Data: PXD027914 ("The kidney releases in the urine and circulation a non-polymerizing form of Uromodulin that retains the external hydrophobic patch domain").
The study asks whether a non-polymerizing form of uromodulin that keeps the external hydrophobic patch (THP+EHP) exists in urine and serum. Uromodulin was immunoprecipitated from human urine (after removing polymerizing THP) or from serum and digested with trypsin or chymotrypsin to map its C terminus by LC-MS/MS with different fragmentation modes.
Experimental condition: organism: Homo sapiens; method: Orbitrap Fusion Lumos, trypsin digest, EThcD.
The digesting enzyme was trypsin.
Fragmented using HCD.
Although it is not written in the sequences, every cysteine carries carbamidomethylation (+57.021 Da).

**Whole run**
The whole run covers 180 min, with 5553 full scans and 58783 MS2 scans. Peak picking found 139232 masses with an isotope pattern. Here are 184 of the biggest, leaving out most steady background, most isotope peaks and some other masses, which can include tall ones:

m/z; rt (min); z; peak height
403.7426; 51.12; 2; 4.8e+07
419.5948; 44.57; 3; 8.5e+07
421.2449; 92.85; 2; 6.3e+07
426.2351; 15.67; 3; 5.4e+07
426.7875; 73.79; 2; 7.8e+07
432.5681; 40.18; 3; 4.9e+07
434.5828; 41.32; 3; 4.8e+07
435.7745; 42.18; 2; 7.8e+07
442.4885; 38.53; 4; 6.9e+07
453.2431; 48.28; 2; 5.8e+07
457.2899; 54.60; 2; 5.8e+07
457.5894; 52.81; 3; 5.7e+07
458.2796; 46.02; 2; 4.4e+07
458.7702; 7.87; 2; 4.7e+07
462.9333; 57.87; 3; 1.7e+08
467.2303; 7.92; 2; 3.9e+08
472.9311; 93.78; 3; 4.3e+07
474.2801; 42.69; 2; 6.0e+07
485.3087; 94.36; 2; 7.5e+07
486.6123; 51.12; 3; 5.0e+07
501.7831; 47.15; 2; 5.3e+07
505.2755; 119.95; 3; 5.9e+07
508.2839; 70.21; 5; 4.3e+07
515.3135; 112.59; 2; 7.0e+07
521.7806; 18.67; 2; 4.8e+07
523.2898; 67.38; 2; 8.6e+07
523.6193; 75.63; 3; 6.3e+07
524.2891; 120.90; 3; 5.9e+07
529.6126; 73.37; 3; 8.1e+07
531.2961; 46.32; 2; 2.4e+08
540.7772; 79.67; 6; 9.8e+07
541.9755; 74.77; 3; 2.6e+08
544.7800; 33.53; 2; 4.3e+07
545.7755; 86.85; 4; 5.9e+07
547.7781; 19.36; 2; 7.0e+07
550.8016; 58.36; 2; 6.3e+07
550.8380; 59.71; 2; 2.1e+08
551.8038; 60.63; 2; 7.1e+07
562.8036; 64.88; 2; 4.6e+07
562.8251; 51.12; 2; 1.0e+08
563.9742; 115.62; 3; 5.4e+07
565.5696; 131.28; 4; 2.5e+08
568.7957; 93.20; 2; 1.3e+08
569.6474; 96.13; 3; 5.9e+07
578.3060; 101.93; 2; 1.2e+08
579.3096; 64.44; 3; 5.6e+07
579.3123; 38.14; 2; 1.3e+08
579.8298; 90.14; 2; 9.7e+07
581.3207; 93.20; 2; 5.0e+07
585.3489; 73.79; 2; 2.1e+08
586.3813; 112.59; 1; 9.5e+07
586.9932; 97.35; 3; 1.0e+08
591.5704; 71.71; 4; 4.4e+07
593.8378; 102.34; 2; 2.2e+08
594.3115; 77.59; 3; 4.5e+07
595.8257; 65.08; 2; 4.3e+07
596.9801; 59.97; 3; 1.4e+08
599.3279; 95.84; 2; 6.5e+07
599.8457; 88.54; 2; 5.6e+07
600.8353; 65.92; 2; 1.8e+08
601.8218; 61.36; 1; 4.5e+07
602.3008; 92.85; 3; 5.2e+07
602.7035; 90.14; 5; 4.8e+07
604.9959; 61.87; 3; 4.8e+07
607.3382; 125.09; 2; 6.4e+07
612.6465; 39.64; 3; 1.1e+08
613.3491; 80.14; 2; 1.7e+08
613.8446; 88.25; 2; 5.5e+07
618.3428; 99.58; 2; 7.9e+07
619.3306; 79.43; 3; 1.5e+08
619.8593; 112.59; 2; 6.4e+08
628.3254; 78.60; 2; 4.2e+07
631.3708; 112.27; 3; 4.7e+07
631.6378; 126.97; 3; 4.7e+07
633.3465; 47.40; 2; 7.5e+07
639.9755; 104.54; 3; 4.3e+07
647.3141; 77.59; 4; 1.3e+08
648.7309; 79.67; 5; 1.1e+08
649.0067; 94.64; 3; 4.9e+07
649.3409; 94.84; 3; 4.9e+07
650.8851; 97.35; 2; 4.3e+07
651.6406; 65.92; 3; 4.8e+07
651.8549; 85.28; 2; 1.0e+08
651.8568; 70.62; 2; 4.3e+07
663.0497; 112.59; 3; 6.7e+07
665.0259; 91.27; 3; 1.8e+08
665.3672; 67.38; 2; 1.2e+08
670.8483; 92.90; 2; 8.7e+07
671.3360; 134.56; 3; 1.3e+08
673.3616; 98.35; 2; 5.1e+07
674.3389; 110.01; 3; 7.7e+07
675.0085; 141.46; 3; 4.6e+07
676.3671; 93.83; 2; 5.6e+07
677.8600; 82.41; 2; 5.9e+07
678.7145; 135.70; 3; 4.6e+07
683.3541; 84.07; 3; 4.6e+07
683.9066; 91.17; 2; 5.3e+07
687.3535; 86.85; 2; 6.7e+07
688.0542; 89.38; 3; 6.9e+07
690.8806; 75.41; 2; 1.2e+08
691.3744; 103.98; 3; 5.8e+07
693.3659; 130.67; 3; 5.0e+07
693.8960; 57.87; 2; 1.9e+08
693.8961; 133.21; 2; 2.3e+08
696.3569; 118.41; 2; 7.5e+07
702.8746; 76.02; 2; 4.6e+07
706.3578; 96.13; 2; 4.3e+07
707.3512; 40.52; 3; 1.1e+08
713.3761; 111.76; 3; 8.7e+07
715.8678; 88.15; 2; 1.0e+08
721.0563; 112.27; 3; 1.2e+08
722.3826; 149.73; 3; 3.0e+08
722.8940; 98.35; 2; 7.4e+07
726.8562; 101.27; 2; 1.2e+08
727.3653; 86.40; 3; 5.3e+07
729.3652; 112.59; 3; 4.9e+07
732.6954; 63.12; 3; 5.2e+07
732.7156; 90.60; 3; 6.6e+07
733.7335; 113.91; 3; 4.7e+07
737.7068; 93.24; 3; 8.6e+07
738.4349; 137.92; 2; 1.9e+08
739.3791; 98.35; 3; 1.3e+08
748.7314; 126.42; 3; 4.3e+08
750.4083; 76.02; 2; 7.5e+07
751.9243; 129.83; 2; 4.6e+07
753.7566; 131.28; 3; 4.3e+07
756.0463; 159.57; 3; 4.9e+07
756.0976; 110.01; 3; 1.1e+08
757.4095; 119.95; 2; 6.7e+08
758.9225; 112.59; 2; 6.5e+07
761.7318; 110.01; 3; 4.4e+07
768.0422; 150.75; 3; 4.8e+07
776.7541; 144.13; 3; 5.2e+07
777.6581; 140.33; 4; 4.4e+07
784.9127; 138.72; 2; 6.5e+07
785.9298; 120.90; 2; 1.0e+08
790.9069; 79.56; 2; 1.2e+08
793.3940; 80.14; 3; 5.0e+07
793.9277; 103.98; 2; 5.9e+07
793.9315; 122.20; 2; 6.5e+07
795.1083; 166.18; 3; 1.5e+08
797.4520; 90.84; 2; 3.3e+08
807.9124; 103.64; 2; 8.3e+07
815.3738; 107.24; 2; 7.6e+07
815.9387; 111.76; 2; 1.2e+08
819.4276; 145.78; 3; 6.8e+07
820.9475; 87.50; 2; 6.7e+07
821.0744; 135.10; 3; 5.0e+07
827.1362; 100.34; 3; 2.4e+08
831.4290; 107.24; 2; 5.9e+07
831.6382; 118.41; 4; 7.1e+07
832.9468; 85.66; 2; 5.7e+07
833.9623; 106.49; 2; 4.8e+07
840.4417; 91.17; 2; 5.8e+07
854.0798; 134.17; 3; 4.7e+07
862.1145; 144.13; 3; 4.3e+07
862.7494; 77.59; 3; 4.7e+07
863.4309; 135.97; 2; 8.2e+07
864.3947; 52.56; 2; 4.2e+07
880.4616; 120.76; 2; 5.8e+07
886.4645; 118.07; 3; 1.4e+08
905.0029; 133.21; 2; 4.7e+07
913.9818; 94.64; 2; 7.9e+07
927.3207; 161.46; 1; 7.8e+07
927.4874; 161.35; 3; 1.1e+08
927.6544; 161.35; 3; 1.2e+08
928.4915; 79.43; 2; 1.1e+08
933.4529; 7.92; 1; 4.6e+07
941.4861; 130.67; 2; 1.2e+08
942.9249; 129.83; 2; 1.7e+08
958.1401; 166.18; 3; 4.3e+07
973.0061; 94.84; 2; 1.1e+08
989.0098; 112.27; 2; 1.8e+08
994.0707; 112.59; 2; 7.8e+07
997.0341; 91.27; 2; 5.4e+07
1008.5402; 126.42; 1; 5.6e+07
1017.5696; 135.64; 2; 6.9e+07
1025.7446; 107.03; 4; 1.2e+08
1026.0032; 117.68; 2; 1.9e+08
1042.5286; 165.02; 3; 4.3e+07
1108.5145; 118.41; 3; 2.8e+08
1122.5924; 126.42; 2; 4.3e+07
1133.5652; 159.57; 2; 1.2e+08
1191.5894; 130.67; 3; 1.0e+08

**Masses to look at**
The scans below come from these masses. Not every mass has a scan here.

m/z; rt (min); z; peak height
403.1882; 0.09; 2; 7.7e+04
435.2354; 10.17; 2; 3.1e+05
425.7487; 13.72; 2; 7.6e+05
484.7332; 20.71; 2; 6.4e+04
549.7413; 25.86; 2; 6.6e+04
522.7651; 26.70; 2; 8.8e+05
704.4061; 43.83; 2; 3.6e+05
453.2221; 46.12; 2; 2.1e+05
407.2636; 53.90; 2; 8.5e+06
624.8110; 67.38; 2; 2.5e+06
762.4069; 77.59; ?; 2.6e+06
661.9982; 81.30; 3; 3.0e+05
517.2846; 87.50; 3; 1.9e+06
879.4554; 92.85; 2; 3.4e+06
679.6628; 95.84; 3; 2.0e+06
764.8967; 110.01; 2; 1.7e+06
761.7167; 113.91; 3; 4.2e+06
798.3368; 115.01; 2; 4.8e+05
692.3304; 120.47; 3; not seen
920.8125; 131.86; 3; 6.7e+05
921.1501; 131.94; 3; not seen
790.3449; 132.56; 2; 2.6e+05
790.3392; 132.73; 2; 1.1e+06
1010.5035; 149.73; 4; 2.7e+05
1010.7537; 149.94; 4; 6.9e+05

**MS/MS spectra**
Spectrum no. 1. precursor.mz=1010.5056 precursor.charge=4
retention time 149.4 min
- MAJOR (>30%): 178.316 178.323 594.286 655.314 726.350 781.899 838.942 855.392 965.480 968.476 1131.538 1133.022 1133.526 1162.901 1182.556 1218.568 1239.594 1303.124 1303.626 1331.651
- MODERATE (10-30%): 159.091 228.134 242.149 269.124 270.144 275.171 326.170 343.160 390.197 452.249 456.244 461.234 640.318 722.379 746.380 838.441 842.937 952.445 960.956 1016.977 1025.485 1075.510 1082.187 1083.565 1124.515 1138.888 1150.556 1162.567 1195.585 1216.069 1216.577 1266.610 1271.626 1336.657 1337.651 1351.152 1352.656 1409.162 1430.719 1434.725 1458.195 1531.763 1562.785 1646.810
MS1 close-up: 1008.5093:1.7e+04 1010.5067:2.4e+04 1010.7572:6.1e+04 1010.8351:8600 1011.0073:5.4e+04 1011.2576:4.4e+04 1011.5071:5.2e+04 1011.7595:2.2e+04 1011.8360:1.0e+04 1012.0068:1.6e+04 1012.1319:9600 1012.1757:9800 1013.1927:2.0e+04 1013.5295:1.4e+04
Fragment annotation: 275.17 y3 +GAK | 390.20 y4 +D | 461.23 y5 +A | 655.31 y7 +GH | 726.35 y8 +A | 855.39 y9 +E | 968.48 y10 +I | 1131.54 y11 +Y | 1218.57 y12 +S | 1331.65 y13 +L | 1430.72 y14 +V | 1531.76 y15 +T | 960.96 y18 2+ +QM[Oxidation]N | 1075.51 y20 2+ +TQ | 1133.02 y21 2+ +D | 1182.56 y22 2+ +V | 1303.12 y25 2+ +GAL | 1352.66 y26 2+ +V | 640.32 b6 | 965.48 b9 +PLD | 1434.73 b14 | 746.38 b15 2+ +G | 1562.79 b16 +A | 781.90 b16 2+ | 838.44 b17 2+ +L | 952.45 y18-NH3 2+ | 1124.52 y21-NH3 2+ | 1150.56 y22-CH4SO 2+ | 228.13 VGA internal | 242.15 GAL internal | 269.12 PGN internal | 270.14 PAT internal | 326.17 PLD internal | 594.29 PGNPLD internal | 159.09 imm W | 838.94 b17 2+ isotope | 1133.53 y21 2+ isotope | 1303.63 y25 2+ isotope
Putative IDs:
  GWKPGNPLDPATTVGALVDTQQM[Oxidation]NTVLSYIEAGHADGAK	99%

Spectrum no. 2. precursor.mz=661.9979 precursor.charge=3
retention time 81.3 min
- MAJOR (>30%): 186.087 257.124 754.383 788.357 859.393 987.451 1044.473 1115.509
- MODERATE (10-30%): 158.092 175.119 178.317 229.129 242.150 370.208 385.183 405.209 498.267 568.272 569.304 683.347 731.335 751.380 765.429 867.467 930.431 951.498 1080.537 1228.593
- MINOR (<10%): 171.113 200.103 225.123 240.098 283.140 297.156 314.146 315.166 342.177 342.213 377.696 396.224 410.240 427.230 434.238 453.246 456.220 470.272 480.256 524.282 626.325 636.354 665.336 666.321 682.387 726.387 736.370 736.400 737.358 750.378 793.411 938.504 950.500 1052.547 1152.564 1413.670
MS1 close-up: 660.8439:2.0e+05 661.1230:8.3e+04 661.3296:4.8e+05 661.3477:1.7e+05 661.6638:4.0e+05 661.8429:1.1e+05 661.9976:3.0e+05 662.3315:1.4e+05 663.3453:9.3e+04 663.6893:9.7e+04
Fragment annotation: no ion series assigned
Putative IDs: unassigned
A peptide near this m/z would explain some peaks: NAAIGAAGGALAGGAAGYYTER (3+), giving 175.12 y1 | 186.09 b2 | 257.12 b3 | 370.21 b4 | 405.21 y3 | 427.23 b5 | 498.27 b6 | 568.27 y4 | 569.30 b7 | 626.33 b8 | 683.35 b9 | 731.34 y5 | 754.38 b10 | 788.36 y6 | 859.39 y7 | 867.47 b11 | 930.43 y8 | 938.50 b12 | 987.45 y9 | 1044.47 y10 | 1052.55 b14 | 1115.51 y11 | 1228.59 y12 | 1413.67 y15

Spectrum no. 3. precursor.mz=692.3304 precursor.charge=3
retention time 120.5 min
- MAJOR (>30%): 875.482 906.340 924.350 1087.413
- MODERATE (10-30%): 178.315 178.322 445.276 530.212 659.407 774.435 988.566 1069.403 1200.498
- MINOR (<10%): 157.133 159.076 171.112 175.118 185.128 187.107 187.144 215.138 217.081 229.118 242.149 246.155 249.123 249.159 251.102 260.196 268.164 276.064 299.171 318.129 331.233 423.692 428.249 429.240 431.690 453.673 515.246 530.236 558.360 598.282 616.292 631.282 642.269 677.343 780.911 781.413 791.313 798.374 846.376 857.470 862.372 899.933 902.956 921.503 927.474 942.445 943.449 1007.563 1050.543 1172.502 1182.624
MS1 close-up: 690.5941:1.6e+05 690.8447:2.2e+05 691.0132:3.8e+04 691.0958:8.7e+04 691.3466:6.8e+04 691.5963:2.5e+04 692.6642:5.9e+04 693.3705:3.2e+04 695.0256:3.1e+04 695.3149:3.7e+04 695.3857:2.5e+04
Fragment annotation: 260.20 y2 +LK | 331.23 y3 +A | 445.28 y4 +N | 558.36 y5 +I | 659.41 y6 +T | 774.44 y7 +D | 875.48 y8 +T | 988.57 y9 +I | 899.93 y15 2+ | 924.35 b7 | 1087.41 b8 +Y | 1200.50 b9 +I | 428.25 y4-NH3 | 857.47 y8-H2O | 429.24 y8-H2O 2+ | 530.24 b4-H2O | 631.28 b5-H2O | 791.31 b6-H2O | 906.34 b7-H2O | 453.67 b7-H2O 2+ | 1069.40 b8-H2O | 642.27 b10-H2O 2+ | 249.12 a2 | 1172.50 a9 | 157.13 AL-CO internal | 185.13 AL internal | 187.14 IT-CO internal | 215.14 IT internal | 217.08 TD internal | 276.06 CD internal | 299.17 INA internal | 318.13 TDT internal
Putative IDs:
  EFDRTCDYITDTINALK	99%

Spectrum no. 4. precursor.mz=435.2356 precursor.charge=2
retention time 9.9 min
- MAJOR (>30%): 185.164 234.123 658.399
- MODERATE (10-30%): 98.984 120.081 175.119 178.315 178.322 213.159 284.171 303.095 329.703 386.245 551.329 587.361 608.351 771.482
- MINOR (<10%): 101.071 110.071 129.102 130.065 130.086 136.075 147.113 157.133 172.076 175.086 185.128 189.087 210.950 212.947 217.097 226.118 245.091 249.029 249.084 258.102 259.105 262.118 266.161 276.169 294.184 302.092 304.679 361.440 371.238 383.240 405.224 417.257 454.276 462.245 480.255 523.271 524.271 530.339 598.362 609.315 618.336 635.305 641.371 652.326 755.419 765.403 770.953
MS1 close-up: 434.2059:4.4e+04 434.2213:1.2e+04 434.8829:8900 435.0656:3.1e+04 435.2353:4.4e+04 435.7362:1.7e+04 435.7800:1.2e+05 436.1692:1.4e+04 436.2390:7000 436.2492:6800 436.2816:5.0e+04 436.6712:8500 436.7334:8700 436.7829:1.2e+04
Fragment annotation: 147.11 y1 +K | 284.17 y2 +H | 383.24 y3 +V | 454.28 y4 +A | 551.33 y5 +P | 276.17 y5 2+ | 608.35 y6 +G | 304.68 y6 2+ | 755.42 y7 +F | 262.12 b2 +NF | 129.10 y1-H2O | 130.09 y1-NH3 | 266.16 y2-H2O | 245.09 b2-NH3 | 234.12 a2 | 226.12 GPA internal | 405.22 PAVH internal | 110.07 imm H | 120.08 imm F
Putative IDs:
  NFGPAVHK	99%
Further peaks fit a co-eluting peptide: VLAGLNKR (2+), giving 175.12 y1 | 213.16 b2 | 417.26 y3 | 530.34 y4 | 587.36 y5 | 658.40 y6 | 771.48 y7

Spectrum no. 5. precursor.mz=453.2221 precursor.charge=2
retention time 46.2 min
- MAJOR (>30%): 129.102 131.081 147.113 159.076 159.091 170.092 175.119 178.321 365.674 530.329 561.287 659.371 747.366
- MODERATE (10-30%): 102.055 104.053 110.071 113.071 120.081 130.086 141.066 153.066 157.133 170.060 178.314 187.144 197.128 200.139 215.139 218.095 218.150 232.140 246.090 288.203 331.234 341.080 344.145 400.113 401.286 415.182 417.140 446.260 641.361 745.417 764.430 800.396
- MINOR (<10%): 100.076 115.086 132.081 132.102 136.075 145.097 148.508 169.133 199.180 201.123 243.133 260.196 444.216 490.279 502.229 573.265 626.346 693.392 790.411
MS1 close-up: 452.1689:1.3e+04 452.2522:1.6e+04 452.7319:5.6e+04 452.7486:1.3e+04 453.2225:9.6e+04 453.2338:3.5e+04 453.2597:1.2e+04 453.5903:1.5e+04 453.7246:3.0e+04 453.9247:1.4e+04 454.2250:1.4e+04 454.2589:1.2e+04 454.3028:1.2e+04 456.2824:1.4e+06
Fragment annotation: 147.11 y1 +K | 218.15 y2 +A | 331.23 y3 +L | 446.26 y4 +D | 561.29 y5 +D | 747.37 y6 +W | 159.08 b2 +GT | 129.10 y1-H2O | 130.09 y1-NH3 | 200.14 y2-H2O | 201.12 y2-NH3 | 365.67 y6-NH3 2+ | 141.07 b2-H2O | 131.08 a2 | 444.22 precursor-H2O 2+ | 344.15 DDL internal | 415.18 DDLA internal | 417.14 WDD internal | 159.09 imm W
Putative IDs:
  GTWDDLAK	98%

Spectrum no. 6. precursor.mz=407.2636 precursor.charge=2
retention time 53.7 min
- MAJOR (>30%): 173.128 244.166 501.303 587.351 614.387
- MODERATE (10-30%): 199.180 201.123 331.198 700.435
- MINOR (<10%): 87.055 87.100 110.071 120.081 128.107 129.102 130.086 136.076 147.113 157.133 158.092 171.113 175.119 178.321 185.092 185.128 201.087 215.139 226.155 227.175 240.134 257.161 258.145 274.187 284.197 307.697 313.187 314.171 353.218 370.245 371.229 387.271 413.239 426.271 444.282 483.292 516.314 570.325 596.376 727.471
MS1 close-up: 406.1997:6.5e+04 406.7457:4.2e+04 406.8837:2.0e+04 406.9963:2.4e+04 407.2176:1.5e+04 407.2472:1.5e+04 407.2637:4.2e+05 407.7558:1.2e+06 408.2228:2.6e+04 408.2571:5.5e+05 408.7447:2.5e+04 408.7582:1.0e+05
Fragment annotation: 175.12 y1 +R | 274.19 y2 +V | 387.27 y3 +L | 516.31 y4 +E | 587.35 y5 +A | 700.44 y6 +L | 227.18 b2 +IL | 158.09 y1-NH3 | 257.16 y2-NH3 | 370.25 y3-NH3 | 570.33 y5-NH3 | 199.18 a2 | 314.17 LAE internal | 413.24 AELV internal
Putative IDs:
  ILAELVR	98%

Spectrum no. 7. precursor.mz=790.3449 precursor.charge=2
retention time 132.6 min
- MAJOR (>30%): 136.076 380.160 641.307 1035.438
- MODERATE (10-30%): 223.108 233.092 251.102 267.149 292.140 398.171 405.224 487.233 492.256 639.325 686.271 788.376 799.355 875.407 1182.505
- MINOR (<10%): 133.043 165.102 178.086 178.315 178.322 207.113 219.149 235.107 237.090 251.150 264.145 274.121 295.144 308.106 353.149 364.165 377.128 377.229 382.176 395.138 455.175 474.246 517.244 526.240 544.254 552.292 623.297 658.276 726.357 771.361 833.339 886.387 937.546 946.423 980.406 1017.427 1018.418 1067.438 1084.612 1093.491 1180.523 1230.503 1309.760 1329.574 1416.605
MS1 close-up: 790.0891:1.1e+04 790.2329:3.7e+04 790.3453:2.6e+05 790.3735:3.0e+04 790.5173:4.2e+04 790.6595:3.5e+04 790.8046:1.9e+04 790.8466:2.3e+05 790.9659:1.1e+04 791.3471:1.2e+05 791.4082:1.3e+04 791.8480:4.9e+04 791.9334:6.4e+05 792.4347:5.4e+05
Fragment annotation: 237.09 y2 +SM | 487.23 y4 +HI | 544.25 y5 +G | 641.31 y6 +P | 788.38 y7 +F | 875.41 y8 +S | 1035.44 y9 +C | 1182.51 y10 +F | 1329.57 y11 +F | 1416.61 y12 +S | 251.10 b2 +YS | 398.17 b3 +F | 1230.50 b10 | 526.24 y5-H2O | 623.30 y6-H2O | 1017.43 y9-H2O | 233.09 b2-H2O | 380.16 b3-H2O | 1018.42 b8-H2O | 223.11 a2 | 207.11 SF-CO internal | 235.11 SF internal | 251.15 HI internal | 267.15 FF-CO internal | 292.14 PGH internal | 295.14 FF internal | 308.11 FC internal | 364.17 SFF-H2O internal | 377.13 FCS-H2O internal | 382.18 SFF internal | 395.14 FCS internal | 405.22 PGHI internal | 455.18 FFC internal | 492.26 PGHIS internal | 133.04 imm C(cam) | 136.08 imm Y
Putative IDs:
  YSFFCSFPGHISM	90%

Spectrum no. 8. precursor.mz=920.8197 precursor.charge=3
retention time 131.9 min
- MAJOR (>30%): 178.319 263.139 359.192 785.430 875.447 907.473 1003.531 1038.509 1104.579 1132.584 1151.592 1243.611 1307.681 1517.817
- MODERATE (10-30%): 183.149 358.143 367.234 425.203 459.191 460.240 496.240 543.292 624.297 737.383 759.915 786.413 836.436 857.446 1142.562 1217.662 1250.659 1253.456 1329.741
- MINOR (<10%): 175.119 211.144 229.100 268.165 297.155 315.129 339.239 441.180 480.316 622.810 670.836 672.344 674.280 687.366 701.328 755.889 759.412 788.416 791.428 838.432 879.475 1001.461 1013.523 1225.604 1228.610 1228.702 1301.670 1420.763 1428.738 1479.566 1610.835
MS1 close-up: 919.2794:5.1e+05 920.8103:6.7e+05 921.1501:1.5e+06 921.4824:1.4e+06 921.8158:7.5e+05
Fragment annotation: 359.19 y3 +PDK | 460.24 y4 +T | 687.37 y6 +NI | 788.42 y7 +T | 875.45 y8 +S | 1038.51 y9 +Y | 1151.59 y10 +I | 1250.66 y11 +V | 1307.68 y12 +G | 1420.76 y13 +I | 1517.82 y14 +P | 759.41 y14 2+ | 672.34 b8 | 785.43 b9 +L | 1013.52 b11 +PM | 1142.56 b12 +E | 1243.61 b13 +T | 670.84 b14 2+ +P | 755.89 b16 2+ +IG | 1225.60 b13-H2O | 268.17 GLP internal | 358.14 PME internal | 367.23 PIGV internal | 459.19 PMET internal | 480.32 PIGVI internal | 543.29 PFAGGL internal
Putative IDs:
  GGKPFAGGLPMETPIGVIYSTNITPDK	90%

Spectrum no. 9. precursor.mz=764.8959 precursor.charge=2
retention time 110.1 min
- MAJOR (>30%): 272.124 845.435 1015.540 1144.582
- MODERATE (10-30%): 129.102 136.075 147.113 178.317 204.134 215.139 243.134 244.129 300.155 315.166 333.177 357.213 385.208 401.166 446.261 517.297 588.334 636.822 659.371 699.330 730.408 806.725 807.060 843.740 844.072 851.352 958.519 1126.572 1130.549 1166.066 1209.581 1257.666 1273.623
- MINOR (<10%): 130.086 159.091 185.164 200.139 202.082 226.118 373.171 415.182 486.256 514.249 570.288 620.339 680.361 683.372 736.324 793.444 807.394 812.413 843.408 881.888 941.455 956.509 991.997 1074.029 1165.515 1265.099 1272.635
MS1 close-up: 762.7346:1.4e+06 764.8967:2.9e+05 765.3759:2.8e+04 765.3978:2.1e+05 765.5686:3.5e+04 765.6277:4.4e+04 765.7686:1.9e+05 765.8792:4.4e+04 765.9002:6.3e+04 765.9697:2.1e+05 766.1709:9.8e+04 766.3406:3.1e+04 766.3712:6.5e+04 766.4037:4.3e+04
Fragment annotation: 147.11 y1 +K | 204.13 y2 +G | 333.18 y3 +E | 446.26 y4 +L | 517.30 y5 +A | 588.33 y6 +A | 659.37 y7 +A | 730.41 y8 +A | 845.44 y9 +D | 958.52 y10 +L | 1015.54 y11 +G | 1144.58 y12 +E | 1257.67 y13 +I | 272.12 b3 +GDV | 385.21 b4 +I | 514.25 b5 +E | 941.46 b10 | 129.10 y1-H2O | 130.09 y1-NH3 | 315.17 y3-H2O | 1126.57 y12-H2O | 244.13 a3 | 357.21 a4 | 486.26 a5 | 215.14 IE-CO internal | 243.13 IE internal | 300.16 IEG internal | 415.18 EGLD internal
Putative IDs:
  GDVIEGLDAAAALEGK	99%
Further peaks fit a co-eluting peptide: SDKAGNYDLSNLQSANYYRPSWTETWRPGFTAK (5+), giving 620.34 y6 | 736.32 b7 | 851.35 b8 | 1165.52 b11

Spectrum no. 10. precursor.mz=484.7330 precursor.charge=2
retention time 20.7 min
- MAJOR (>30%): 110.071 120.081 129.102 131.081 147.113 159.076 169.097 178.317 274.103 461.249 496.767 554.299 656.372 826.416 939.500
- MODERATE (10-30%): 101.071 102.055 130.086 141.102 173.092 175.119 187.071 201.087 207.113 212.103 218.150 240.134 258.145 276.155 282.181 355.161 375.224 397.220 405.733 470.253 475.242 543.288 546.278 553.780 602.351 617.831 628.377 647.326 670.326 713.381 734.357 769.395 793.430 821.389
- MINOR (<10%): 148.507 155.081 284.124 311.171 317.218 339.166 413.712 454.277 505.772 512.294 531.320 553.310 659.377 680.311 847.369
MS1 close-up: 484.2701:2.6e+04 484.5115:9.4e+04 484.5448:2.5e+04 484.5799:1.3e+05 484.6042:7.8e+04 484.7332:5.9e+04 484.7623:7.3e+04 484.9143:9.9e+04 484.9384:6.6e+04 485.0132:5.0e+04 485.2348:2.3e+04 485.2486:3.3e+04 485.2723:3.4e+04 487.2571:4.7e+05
Fragment annotation: 175.12 y1 +R | 475.24 y3 +HY | 546.28 y4 +A | 647.33 y5 +T | 734.36 y6 +S | 821.39 y7 +S | 207.11 a2 | 110.07 imm H | 120.08 imm F
Putative IDs:
  FSSTAHYR	90%

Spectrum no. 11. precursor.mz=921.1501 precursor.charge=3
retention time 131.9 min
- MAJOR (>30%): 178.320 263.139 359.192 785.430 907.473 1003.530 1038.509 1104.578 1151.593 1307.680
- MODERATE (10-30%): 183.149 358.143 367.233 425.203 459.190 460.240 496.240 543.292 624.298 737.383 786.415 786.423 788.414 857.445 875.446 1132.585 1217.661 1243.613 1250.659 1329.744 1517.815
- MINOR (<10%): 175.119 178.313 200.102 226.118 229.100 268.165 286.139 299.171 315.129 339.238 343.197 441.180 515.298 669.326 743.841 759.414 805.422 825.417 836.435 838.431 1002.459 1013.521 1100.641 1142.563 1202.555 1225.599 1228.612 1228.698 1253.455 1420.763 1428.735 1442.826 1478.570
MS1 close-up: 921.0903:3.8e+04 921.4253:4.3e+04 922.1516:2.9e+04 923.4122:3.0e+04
Fragment annotation: 359.19 y3 +PDK | 460.24 y4 +T | 788.41 y7 +TNI | 875.45 y8 +S | 1038.51 y9 +Y | 1151.59 y10 +I | 1250.66 y11 +V | 1307.68 y12 +G | 1420.76 y13 +I | 1517.82 y14 +P | 759.41 y14 2+ | 785.43 b9 | 1013.52 b11 +PM | 1142.56 b12 +E | 1243.61 b13 +T | 805.42 b17 2+ | 226.12 b3-NH3 | 1225.60 b13-H2O | 268.17 GLP internal | 299.17 AGGL internal | 358.14 PME internal | 367.23 PIGV internal | 459.19 PMET internal | 543.29 PFAGGL internal | 669.33 PMETPI internal
Putative IDs:
  GGKPFAGGLPMETPIGVIYSTNITPDK as its M+1 isotope	99%

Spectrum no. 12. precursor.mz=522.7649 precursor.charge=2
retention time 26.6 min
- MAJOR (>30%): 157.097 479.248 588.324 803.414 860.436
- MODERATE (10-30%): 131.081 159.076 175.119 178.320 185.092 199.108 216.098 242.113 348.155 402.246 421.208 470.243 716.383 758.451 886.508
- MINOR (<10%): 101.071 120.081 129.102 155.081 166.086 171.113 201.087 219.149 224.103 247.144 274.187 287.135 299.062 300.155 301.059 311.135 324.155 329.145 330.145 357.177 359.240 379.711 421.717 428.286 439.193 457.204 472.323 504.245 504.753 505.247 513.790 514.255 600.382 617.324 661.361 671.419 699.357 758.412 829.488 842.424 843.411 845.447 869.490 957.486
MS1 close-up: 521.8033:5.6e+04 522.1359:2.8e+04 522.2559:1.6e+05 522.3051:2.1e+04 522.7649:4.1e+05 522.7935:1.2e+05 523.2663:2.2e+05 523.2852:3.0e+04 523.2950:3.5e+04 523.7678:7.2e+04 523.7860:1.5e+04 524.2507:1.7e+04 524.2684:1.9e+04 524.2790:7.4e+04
Fragment annotation: 175.12 y1 +R | 274.19 y2 +V | 402.25 y3 +Q | 588.32 y4 +W | 716.38 y5 +Q | 803.41 y6 +S | 860.44 y7 +G | 957.49 y8 +P | 479.25 y8 2+ | 185.09 b2 +SP | 242.11 b3 +G | 329.15 b4 +S | 457.20 b5 +Q | 699.36 y5-NH3 | 842.42 y7-H2O | 843.41 y7-NH3 | 421.72 y7-H2O 2+ | 470.24 y8-H2O 2+ | 224.10 b3-H2O | 311.14 b4-H2O | 439.19 b5-H2O | 157.10 a2 | 514.26 precursor-NH3 2+ | 155.08 PG internal | 101.07 imm Q
Putative IDs:
  SPGSQWQVR	99%
Further peaks fit a co-eluting peptide: SAGASAQLIAR (2+), giving 159.08 b2 | 216.10 b3 | 287.14 b4 | 359.24 y3 | 472.32 y4 | 600.38 y5 | 671.42 y6 | 758.45 y7 | 829.49 y8 | 886.51 y9

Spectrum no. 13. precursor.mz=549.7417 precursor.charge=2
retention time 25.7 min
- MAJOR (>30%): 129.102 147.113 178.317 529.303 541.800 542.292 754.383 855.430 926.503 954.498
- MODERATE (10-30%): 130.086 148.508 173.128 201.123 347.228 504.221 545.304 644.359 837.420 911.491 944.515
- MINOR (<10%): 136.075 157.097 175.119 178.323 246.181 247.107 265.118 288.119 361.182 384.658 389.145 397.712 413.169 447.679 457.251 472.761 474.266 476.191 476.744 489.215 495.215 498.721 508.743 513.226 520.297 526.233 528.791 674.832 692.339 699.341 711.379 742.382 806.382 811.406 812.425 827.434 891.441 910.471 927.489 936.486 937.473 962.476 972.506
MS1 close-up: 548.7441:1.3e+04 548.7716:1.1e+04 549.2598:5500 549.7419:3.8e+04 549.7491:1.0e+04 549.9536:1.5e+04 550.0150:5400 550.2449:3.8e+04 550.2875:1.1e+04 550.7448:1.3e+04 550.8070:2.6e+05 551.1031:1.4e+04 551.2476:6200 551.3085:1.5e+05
Fragment annotation: no ion series assigned
Putative IDs: no peptide assigned

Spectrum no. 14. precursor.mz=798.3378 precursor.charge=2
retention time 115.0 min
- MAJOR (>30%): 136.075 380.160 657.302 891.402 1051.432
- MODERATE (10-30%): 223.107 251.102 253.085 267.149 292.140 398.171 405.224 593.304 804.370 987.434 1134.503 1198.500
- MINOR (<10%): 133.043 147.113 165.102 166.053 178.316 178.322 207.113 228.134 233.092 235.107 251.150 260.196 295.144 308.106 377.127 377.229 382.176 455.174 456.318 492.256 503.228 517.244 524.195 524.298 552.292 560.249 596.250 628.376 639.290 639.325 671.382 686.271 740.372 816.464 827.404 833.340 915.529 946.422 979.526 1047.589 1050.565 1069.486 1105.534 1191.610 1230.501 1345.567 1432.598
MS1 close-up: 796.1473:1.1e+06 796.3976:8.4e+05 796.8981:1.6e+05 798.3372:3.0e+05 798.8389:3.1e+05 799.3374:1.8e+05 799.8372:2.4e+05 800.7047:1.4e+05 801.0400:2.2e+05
Relative to scan 7, the neutral mass is about 15.99 Da heavier. The peaks in common include that scan's b2, b3 and b10. Shifted by that mass: scan 7's y4 to 503.23, y5 to 560.25, y6 to 657.30, y7 to 804.37, y8 to 891.40.
Fragment annotation: 166.05 y1 +M[Oxidation] | 253.09 y2 +S | 503.23 y4 +HI | 560.25 y5 +G | 657.30 y6 +P | 804.37 y7 +F | 891.40 y8 +S | 1051.43 y9 +C | 1198.50 y10 +F | 1345.57 y11 +F | 1432.60 y12 +S | 251.10 b2 +YS | 398.17 b3 +F | 1230.50 b10 | 593.30 y6-CH4SO | 639.29 y6-H2O | 740.37 y7-CH4SO | 827.40 y8-CH4SO | 987.43 y9-CH4SO | 1134.50 y10-CH4SO | 233.09 b2-H2O | 380.16 b3-H2O | 223.11 a2 | 207.11 SF-CO internal | 235.11 SF internal | 251.15 HI internal | 267.15 FF-CO internal | 292.14 PGH internal | 295.14 FF internal | 308.11 FC internal | 382.18 SFF internal | 405.22 PGHI internal | 455.17 FFC internal | 492.26 PGHIS internal | 133.04 imm C(cam) | 136.08 imm Y
Putative IDs:
  YSFFCSFPGHISM[Oxidation]	99%

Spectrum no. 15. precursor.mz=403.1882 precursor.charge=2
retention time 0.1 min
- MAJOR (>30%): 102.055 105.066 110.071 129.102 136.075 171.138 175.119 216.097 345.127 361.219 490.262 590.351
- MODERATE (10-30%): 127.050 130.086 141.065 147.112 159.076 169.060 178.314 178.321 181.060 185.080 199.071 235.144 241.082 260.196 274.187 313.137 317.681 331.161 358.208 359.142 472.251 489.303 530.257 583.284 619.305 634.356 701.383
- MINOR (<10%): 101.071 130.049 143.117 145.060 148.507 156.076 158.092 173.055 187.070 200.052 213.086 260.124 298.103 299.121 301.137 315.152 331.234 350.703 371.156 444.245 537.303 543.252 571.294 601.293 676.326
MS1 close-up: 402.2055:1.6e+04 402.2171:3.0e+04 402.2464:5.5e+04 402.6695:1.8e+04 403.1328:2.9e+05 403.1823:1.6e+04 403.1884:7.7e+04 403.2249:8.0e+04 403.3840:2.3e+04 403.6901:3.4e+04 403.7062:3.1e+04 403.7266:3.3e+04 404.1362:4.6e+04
Fragment annotation: 175.12 y1 +R | 274.19 y2 +V | 361.22 y3 +S | 490.26 y4 +E | 619.31 y5 +E | 676.33 y6 +G | 187.07 b2 +EG | 158.09 y1-NH3 | 472.25 y4-H2O | 601.29 y5-H2O | 169.06 b2-H2O | 298.10 b3-H2O | 102.06 a1 | 159.08 a2
Putative IDs:
  EGEESVR	99%

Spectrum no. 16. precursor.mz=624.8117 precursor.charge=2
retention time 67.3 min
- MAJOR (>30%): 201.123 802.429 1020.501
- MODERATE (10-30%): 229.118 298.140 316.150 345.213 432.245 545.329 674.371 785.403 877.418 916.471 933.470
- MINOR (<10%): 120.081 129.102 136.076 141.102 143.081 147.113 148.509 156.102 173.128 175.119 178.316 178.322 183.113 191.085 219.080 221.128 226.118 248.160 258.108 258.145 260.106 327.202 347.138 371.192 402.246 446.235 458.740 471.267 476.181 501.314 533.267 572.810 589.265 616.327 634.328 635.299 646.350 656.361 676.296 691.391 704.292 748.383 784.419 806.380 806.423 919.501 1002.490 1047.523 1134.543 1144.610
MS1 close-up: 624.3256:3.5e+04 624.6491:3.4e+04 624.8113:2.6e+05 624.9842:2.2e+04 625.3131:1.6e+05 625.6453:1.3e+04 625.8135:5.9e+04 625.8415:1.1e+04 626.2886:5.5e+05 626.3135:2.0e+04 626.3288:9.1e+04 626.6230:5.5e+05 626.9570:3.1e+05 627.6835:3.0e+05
Fragment annotation: 147.11 y1 +K | 248.16 y2 +T | 345.21 y3 +P | 432.25 y4 +S | 545.33 y5 +L | 674.37 y6 +E | 802.43 y7 +Q | 933.47 y8 +M | 1020.50 y9 +S | 229.12 b2 +DI | 316.15 b3 +S | 704.29 b6 +MQE | 129.10 y1-H2O | 327.20 y3-H2O | 656.36 y6-H2O | 784.42 y7-H2O | 785.40 y7-NH3 | 1002.49 y9-H2O | 298.14 b3-H2O | 201.12 a2 | 676.30 a6 | 191.09 SM-CO internal | 219.08 SM internal | 258.11 QE internal | 260.11 MQ internal | 347.14 SMQ internal | 371.19 QEL internal | 476.18 SMQE internal
Putative IDs:
  DISMQELSPTK	99%
Further peaks fit a co-eluting peptide: TFQTYSPQIDSMAVKR (3+), giving 175.12 y1 | 691.39 y6 | 806.42 y7 | 919.50 y8 | 1144.61 y10

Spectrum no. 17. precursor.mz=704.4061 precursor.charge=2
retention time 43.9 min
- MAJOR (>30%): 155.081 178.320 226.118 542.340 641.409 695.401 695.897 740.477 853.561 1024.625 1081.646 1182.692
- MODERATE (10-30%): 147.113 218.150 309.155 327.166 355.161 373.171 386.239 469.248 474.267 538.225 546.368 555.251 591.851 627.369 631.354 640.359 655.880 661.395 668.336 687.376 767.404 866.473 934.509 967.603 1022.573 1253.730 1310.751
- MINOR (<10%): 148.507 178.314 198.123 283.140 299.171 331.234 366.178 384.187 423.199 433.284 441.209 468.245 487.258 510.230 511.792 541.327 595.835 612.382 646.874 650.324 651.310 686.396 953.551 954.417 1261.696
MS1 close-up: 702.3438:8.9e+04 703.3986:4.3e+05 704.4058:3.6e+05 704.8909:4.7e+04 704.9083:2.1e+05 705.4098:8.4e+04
Fragment annotation: 147.11 y1 +K | 218.15 y2 +A | 386.24 y4 +PA | 542.34 y5 +R | 641.41 y6 +V | 740.48 y7 +V | 853.56 y8 +L | 967.60 y9 +N | 1024.63 y10 +G | 1081.65 y11 +G | 541.33 y11 2+ | 1182.69 y12 +T | 591.85 y12 2+ | 1253.73 y13 +A | 627.37 y13 2+ | 1310.75 y14 +G | 655.88 y14 2+ | 155.08 b2 +PG | 226.12 b3 +A | 327.17 b4 +T | 384.19 b5 +G | 441.21 b6 +G | 555.25 b7 +N | 668.34 b8 +L | 767.40 b9 +V | 866.47 b10 +V | 1022.57 b11 +R | 511.79 b11 2+ | 595.84 b13 2+ +PA | 1261.70 b14 +A | 631.35 b14 2+ | 646.87 y14-H2O 2+ | 309.16 b4-H2O | 366.18 b5-H2O | 423.20 b6-H2O | 538.23 b7-NH3 | 650.32 b8-H2O | 651.31 b8-NH3 | 198.12 a3 | 299.17 a4 | 695.40 precursor-H2O 2+ | 695.90 precursor-NH3 2+
Putative IDs:
  PGATGGNLVVRPAAK	99%

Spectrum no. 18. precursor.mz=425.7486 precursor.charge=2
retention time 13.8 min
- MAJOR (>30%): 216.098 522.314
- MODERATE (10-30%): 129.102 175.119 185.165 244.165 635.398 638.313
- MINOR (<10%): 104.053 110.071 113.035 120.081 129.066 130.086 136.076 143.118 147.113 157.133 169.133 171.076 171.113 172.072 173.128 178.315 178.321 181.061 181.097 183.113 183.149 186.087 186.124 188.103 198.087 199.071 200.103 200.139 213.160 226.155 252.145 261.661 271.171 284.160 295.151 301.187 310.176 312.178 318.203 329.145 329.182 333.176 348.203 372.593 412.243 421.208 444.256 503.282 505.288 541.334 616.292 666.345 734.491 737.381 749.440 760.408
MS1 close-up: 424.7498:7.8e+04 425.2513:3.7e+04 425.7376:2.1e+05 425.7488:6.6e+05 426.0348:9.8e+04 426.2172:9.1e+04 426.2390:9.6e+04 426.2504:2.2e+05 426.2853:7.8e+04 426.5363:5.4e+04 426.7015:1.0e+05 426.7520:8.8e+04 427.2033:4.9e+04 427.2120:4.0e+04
Fragment annotation: 175.12 y1 +R | 312.18 y2 +H | 522.31 y4 +PL | 261.66 y4 2+ | 635.40 y5 +I | 318.20 y5 2+ | 749.44 y6 +N | 216.10 b2 +TN | 329.18 b3 +I | 295.15 y2-NH3 | 505.29 y4-NH3 | 198.09 b2-H2O | 199.07 b2-NH3 | 188.10 a2 | 301.19 a3 | 348.20 PLH internal | 110.07 imm H
Putative IDs:
  TNIPLHR	95%

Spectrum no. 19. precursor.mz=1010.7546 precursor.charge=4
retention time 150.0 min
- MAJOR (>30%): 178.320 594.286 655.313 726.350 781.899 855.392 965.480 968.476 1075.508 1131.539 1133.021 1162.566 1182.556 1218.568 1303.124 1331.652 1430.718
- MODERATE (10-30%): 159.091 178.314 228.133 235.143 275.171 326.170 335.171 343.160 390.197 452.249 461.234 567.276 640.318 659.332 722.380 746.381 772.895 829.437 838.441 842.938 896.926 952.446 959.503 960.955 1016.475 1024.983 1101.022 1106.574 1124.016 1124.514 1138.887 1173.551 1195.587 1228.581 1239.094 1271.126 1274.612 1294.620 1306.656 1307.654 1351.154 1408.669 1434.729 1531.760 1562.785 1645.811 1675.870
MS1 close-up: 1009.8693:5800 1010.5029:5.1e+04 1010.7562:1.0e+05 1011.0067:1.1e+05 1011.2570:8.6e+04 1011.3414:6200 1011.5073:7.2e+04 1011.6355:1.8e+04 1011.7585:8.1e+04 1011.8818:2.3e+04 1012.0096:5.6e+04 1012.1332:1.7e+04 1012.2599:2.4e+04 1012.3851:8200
Fragment annotation: 275.17 y3 +GAK | 390.20 y4 +D | 461.23 y5 +A | 655.31 y7 +GH | 726.35 y8 +A | 855.39 y9 +E | 968.48 y10 +I | 1131.54 y11 +Y | 1218.57 y12 +S | 1331.65 y13 +L | 1430.72 y14 +V | 1531.76 y15 +T | 1645.81 y16 +N | 896.93 y17 2+ +M[Oxidation] | 960.96 y18 2+ +Q | 1024.98 y19 2+ +Q | 1075.51 y20 2+ +T | 1133.02 y21 2+ +D | 1182.56 y22 2+ +V | 1239.09 y23 2+ +L | 1274.61 y24 2+ +A | 1303.12 y25 2+ +G | 640.32 b6 | 965.48 b9 +PLD | 1434.73 b14 | 746.38 b15 2+ +G | 1562.79 b16 +A | 781.90 b16 2+ | 1675.87 b17 +L | 838.44 b17 2+ | 952.45 y18-NH3 2+ | 1016.48 y19-NH3 2+ | 1101.02 y21-CH4SO 2+ | 1124.02 y21-H2O 2+ | 1124.51 y21-NH3 2+ | 1173.55 y22-H2O 2+ | 1271.13 y25-CH4SO 2+ | 1294.62 y25-NH3 2+ | 659.33 b13-H2O 2+ | 772.90 b16-H2O 2+ | 829.44 b17-H2O 2+ | 228.13 VGA internal | 326.17 PLD internal | 594.29 PGNPLD internal | 159.09 imm W
Putative IDs:
  GWKPGNPLDPATTVGALVDTQQM[Oxidation]NTVLSYIEAGHADGAK as its M+1 isotope	99%

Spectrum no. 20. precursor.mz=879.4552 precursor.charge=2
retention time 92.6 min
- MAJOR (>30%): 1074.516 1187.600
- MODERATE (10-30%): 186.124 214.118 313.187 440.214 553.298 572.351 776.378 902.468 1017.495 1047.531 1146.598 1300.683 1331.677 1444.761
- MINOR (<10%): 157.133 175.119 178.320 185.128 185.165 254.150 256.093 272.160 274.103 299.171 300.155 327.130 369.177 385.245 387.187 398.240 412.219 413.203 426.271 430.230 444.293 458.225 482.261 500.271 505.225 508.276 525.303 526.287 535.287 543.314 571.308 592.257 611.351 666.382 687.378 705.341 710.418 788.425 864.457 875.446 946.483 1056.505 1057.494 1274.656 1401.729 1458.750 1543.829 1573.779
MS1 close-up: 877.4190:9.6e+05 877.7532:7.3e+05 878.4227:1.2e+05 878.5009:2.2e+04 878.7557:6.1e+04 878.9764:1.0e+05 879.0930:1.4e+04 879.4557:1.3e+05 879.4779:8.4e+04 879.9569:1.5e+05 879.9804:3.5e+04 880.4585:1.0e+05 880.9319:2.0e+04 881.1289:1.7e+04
Fragment annotation: 175.12 y1 +R | 444.29 y4 +GLV | 572.35 y6 +GA | 687.38 y7 +D | 788.43 y8 +T | 902.47 y9 +N | 1017.50 y10 +D | 1074.52 y11 +G | 1187.60 y12 +L | 1300.68 y13 +L | 1401.73 y14 +T | 1458.75 y15 +G | 1573.78 y16 +D | 185.13 b2 +LA | 300.16 b3 +D | 458.23 b5 +GT | 571.31 b6 +L | 1056.51 y11-H2O | 1057.49 y11-NH3 | 440.21 b5-H2O | 553.30 b6-H2O | 666.38 b7-H2O | 157.13 a2 | 272.16 a3 | 430.23 a5 | 543.31 a6 | 256.09 DGT-H2O internal | 274.10 DGT internal | 299.17 GAGL internal | 385.25 GTLL internal | 387.19 DGTL internal
Putative IDs:
  LADGTLLGDNTDGAGLVR	75%
  LADGTLIGDNTDGAGLVR	25%
Further peaks fit a co-eluting peptide: NVVIGQVTAVALSDDQK (2+), giving 214.12 b2 | 313.19 b3 | 426.27 b4 | 505.23 y4 | 592.26 y5 | 611.35 b6 | 705.34 y6 | 710.42 b7 | 776.38 y7 | 875.45 y8 | 946.48 y9 | 1047.53 y10 | 1146.60 y11 | 1274.66 y12 | 1331.68 y13 | 1444.76 y14 | 1543.83 y15

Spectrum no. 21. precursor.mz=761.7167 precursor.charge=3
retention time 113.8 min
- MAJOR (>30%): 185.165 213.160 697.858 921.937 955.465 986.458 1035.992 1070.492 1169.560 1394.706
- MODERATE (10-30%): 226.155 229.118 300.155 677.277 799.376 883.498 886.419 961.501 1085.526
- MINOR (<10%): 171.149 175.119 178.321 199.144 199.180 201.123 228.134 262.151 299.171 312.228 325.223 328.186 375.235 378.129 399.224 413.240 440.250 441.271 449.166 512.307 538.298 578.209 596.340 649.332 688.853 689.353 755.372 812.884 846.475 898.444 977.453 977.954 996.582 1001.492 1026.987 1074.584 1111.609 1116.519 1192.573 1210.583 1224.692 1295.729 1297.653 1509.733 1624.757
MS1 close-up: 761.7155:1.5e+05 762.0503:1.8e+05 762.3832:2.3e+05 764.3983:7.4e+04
Fragment annotation: 175.12 y1 +R | 262.15 y2 +S | 375.24 y3 +L | 538.30 y4 +Y | 799.38 y6 +TC | 898.44 y7 +V | 955.47 y8 +G | 1070.49 y9 +D | 1169.56 y10 +V | 1297.65 y11 +K | 649.33 y11 2+ | 1394.71 y12 +P | 697.86 y12 2+ | 1509.73 y13 +D | 755.37 y13 2+ | 1624.76 y14 +D | 812.88 y14 2+ | 886.42 y15 2+ +F | 921.94 y16 2+ +A | 986.46 y17 2+ +E | 1035.99 y18 2+ +V | 1085.53 y19 2+ +V | 213.16 b2 +IV | 312.23 b3 +V | 441.27 b4 +E | 512.31 b5 +A | 688.85 y12-H2O 2+ | 977.45 y17-H2O 2+ | 977.95 y17-NH3 2+ | 1026.99 y18-H2O 2+ | 185.17 a2 | 171.15 VV-CO internal | 199.14 VV internal | 201.12 VT internal | 226.16 PK internal | 229.12 VE internal | 300.16 VEA internal | 325.22 PKV internal | 328.19 VVE internal | 378.13 FDD internal | 399.22 VVEA internal | 440.25 DPKV internal | 449.17 AFDD internal | 596.34 PKVDGV internal | 689.35 y12-H2O 2+ isotope
Putative IDs:
  IVVEAFDDPKVDGVTCYLSR	99%

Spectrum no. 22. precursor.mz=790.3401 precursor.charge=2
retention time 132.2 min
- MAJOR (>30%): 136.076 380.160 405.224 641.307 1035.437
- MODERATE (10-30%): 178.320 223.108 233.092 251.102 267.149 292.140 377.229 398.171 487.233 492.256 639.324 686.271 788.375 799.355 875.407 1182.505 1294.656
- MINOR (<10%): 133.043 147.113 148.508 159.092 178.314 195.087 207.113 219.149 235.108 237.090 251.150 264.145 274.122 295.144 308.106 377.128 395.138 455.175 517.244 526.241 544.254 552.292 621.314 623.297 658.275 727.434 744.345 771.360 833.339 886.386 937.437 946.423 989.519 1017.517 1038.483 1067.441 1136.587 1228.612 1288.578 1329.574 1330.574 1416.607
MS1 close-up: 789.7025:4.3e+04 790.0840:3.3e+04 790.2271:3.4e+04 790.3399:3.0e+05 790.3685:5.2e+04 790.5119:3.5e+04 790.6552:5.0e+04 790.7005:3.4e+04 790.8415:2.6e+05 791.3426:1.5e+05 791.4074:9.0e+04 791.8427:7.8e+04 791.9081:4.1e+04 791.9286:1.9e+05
The same precursor as scan 7 and at about the same time. The peaks in common include scan 7's y5, y6, y7, y8, y9, y10, y11 and y12.
Fragment annotation: 237.09 y2 +SM | 487.23 y4 +HI | 544.25 y5 +G | 641.31 y6 +P | 788.38 y7 +F | 875.41 y8 +S | 1035.44 y9 +C | 1182.51 y10 +F | 1329.57 y11 +F | 1416.61 y12 +S | 251.10 b2 +YS | 398.17 b3 +F | 526.24 y5-H2O | 623.30 y6-H2O | 233.09 b2-H2O | 380.16 b3-H2O | 223.11 a2 | 195.09 GH internal | 207.11 SF-CO internal | 235.11 SF internal | 251.15 HI internal | 267.15 FF-CO internal | 292.14 PGH internal | 295.14 FF internal | 308.11 FC internal | 377.13 FCS-H2O internal | 395.14 FCS internal | 405.22 PGHI internal | 455.18 FFC internal | 492.26 PGHIS internal | 133.04 imm C(cam) | 136.08 imm Y | 1330.57 y11 isotope
Putative IDs:
  YSFFCSFPGHISM	99%

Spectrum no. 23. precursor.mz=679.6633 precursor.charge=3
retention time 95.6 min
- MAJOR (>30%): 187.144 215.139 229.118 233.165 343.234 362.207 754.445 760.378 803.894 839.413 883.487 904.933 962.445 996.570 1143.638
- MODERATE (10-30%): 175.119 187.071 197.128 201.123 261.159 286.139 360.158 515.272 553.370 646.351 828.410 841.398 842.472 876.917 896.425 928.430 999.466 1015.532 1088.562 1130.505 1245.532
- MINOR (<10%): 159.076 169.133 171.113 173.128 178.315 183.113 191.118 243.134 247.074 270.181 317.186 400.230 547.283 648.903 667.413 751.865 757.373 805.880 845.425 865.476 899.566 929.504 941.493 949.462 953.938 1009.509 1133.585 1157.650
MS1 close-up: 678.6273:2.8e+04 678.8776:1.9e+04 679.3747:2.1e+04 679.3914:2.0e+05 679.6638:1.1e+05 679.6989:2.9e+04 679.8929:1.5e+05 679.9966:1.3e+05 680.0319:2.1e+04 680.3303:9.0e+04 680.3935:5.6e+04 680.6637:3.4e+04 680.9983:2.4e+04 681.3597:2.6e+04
Fragment annotation: 175.12 y1 +R | 760.38 y12 2+ | 803.89 y13 2+ +S | 839.41 y14 2+ +A | 904.93 y15 2+ +M | 962.45 y16 2+ +D | 229.12 b2 +ID | 360.16 b3 +M | 751.87 y12-NH3 2+ | 896.43 y15-NH3 2+ | 953.94 y16-NH3 2+ | 841.40 b15-H2O 2+ | 201.12 a2 | 515.27 MNLR internal
Putative IDs:
  IDMASPNMNLRDPIMYR	90%
Further peaks fit a co-eluting peptide: TLFIESNPIPVK (2+), giving 215.14 b2 | 343.23 y3 | 362.21 b3 | 553.37 y5 | 667.41 y6 | 754.45 y7 | 883.49 y8 | 996.57 y9 | 1143.64 y10

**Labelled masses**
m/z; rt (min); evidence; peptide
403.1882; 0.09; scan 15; EGEESVR
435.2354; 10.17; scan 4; NFGPAVHK
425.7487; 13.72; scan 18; TNIPLHR
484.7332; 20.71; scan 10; FSSTAHYR
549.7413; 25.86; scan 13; unassigned
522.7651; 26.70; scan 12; SPGSQWQVR
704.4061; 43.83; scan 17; PGATGGNLVVRPAAK
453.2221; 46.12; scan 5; GTWDDLAK
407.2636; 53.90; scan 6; ILAELVR
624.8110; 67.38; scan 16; DISMQELSPTK
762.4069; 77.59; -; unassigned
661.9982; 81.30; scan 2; unassigned
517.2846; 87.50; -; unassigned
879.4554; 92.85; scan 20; LADGTLLGDNTDGAGLVR (I or L uncertain)
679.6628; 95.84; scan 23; IDMASPNMNLRDPIMYR
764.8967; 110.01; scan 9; GDVIEGLDAAAALEGK
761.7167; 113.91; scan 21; IVVEAFDDPKVDGVTCYLSR
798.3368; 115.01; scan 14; YSFFCSFPGHISM[Oxidation]
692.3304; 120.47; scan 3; EFDRTCDYITDTINALK
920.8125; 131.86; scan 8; GGKPFAGGLPMETPIGVIYSTNITPDK
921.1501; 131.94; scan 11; GGKPFAGGLPMETPIGVIYSTNITPDK as its M+1 isotope
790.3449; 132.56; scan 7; YSFFCSFPGHISM
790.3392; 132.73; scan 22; YSFFCSFPGHISM
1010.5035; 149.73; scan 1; GWKPGNPLDPATTVGALVDTQQM[Oxidation]NTVLSYIEAGHADGAK
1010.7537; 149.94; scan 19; GWKPGNPLDPATTVGALVDTQQM[Oxidation]NTVLSYIEAGHADGAK as its M+1 isotope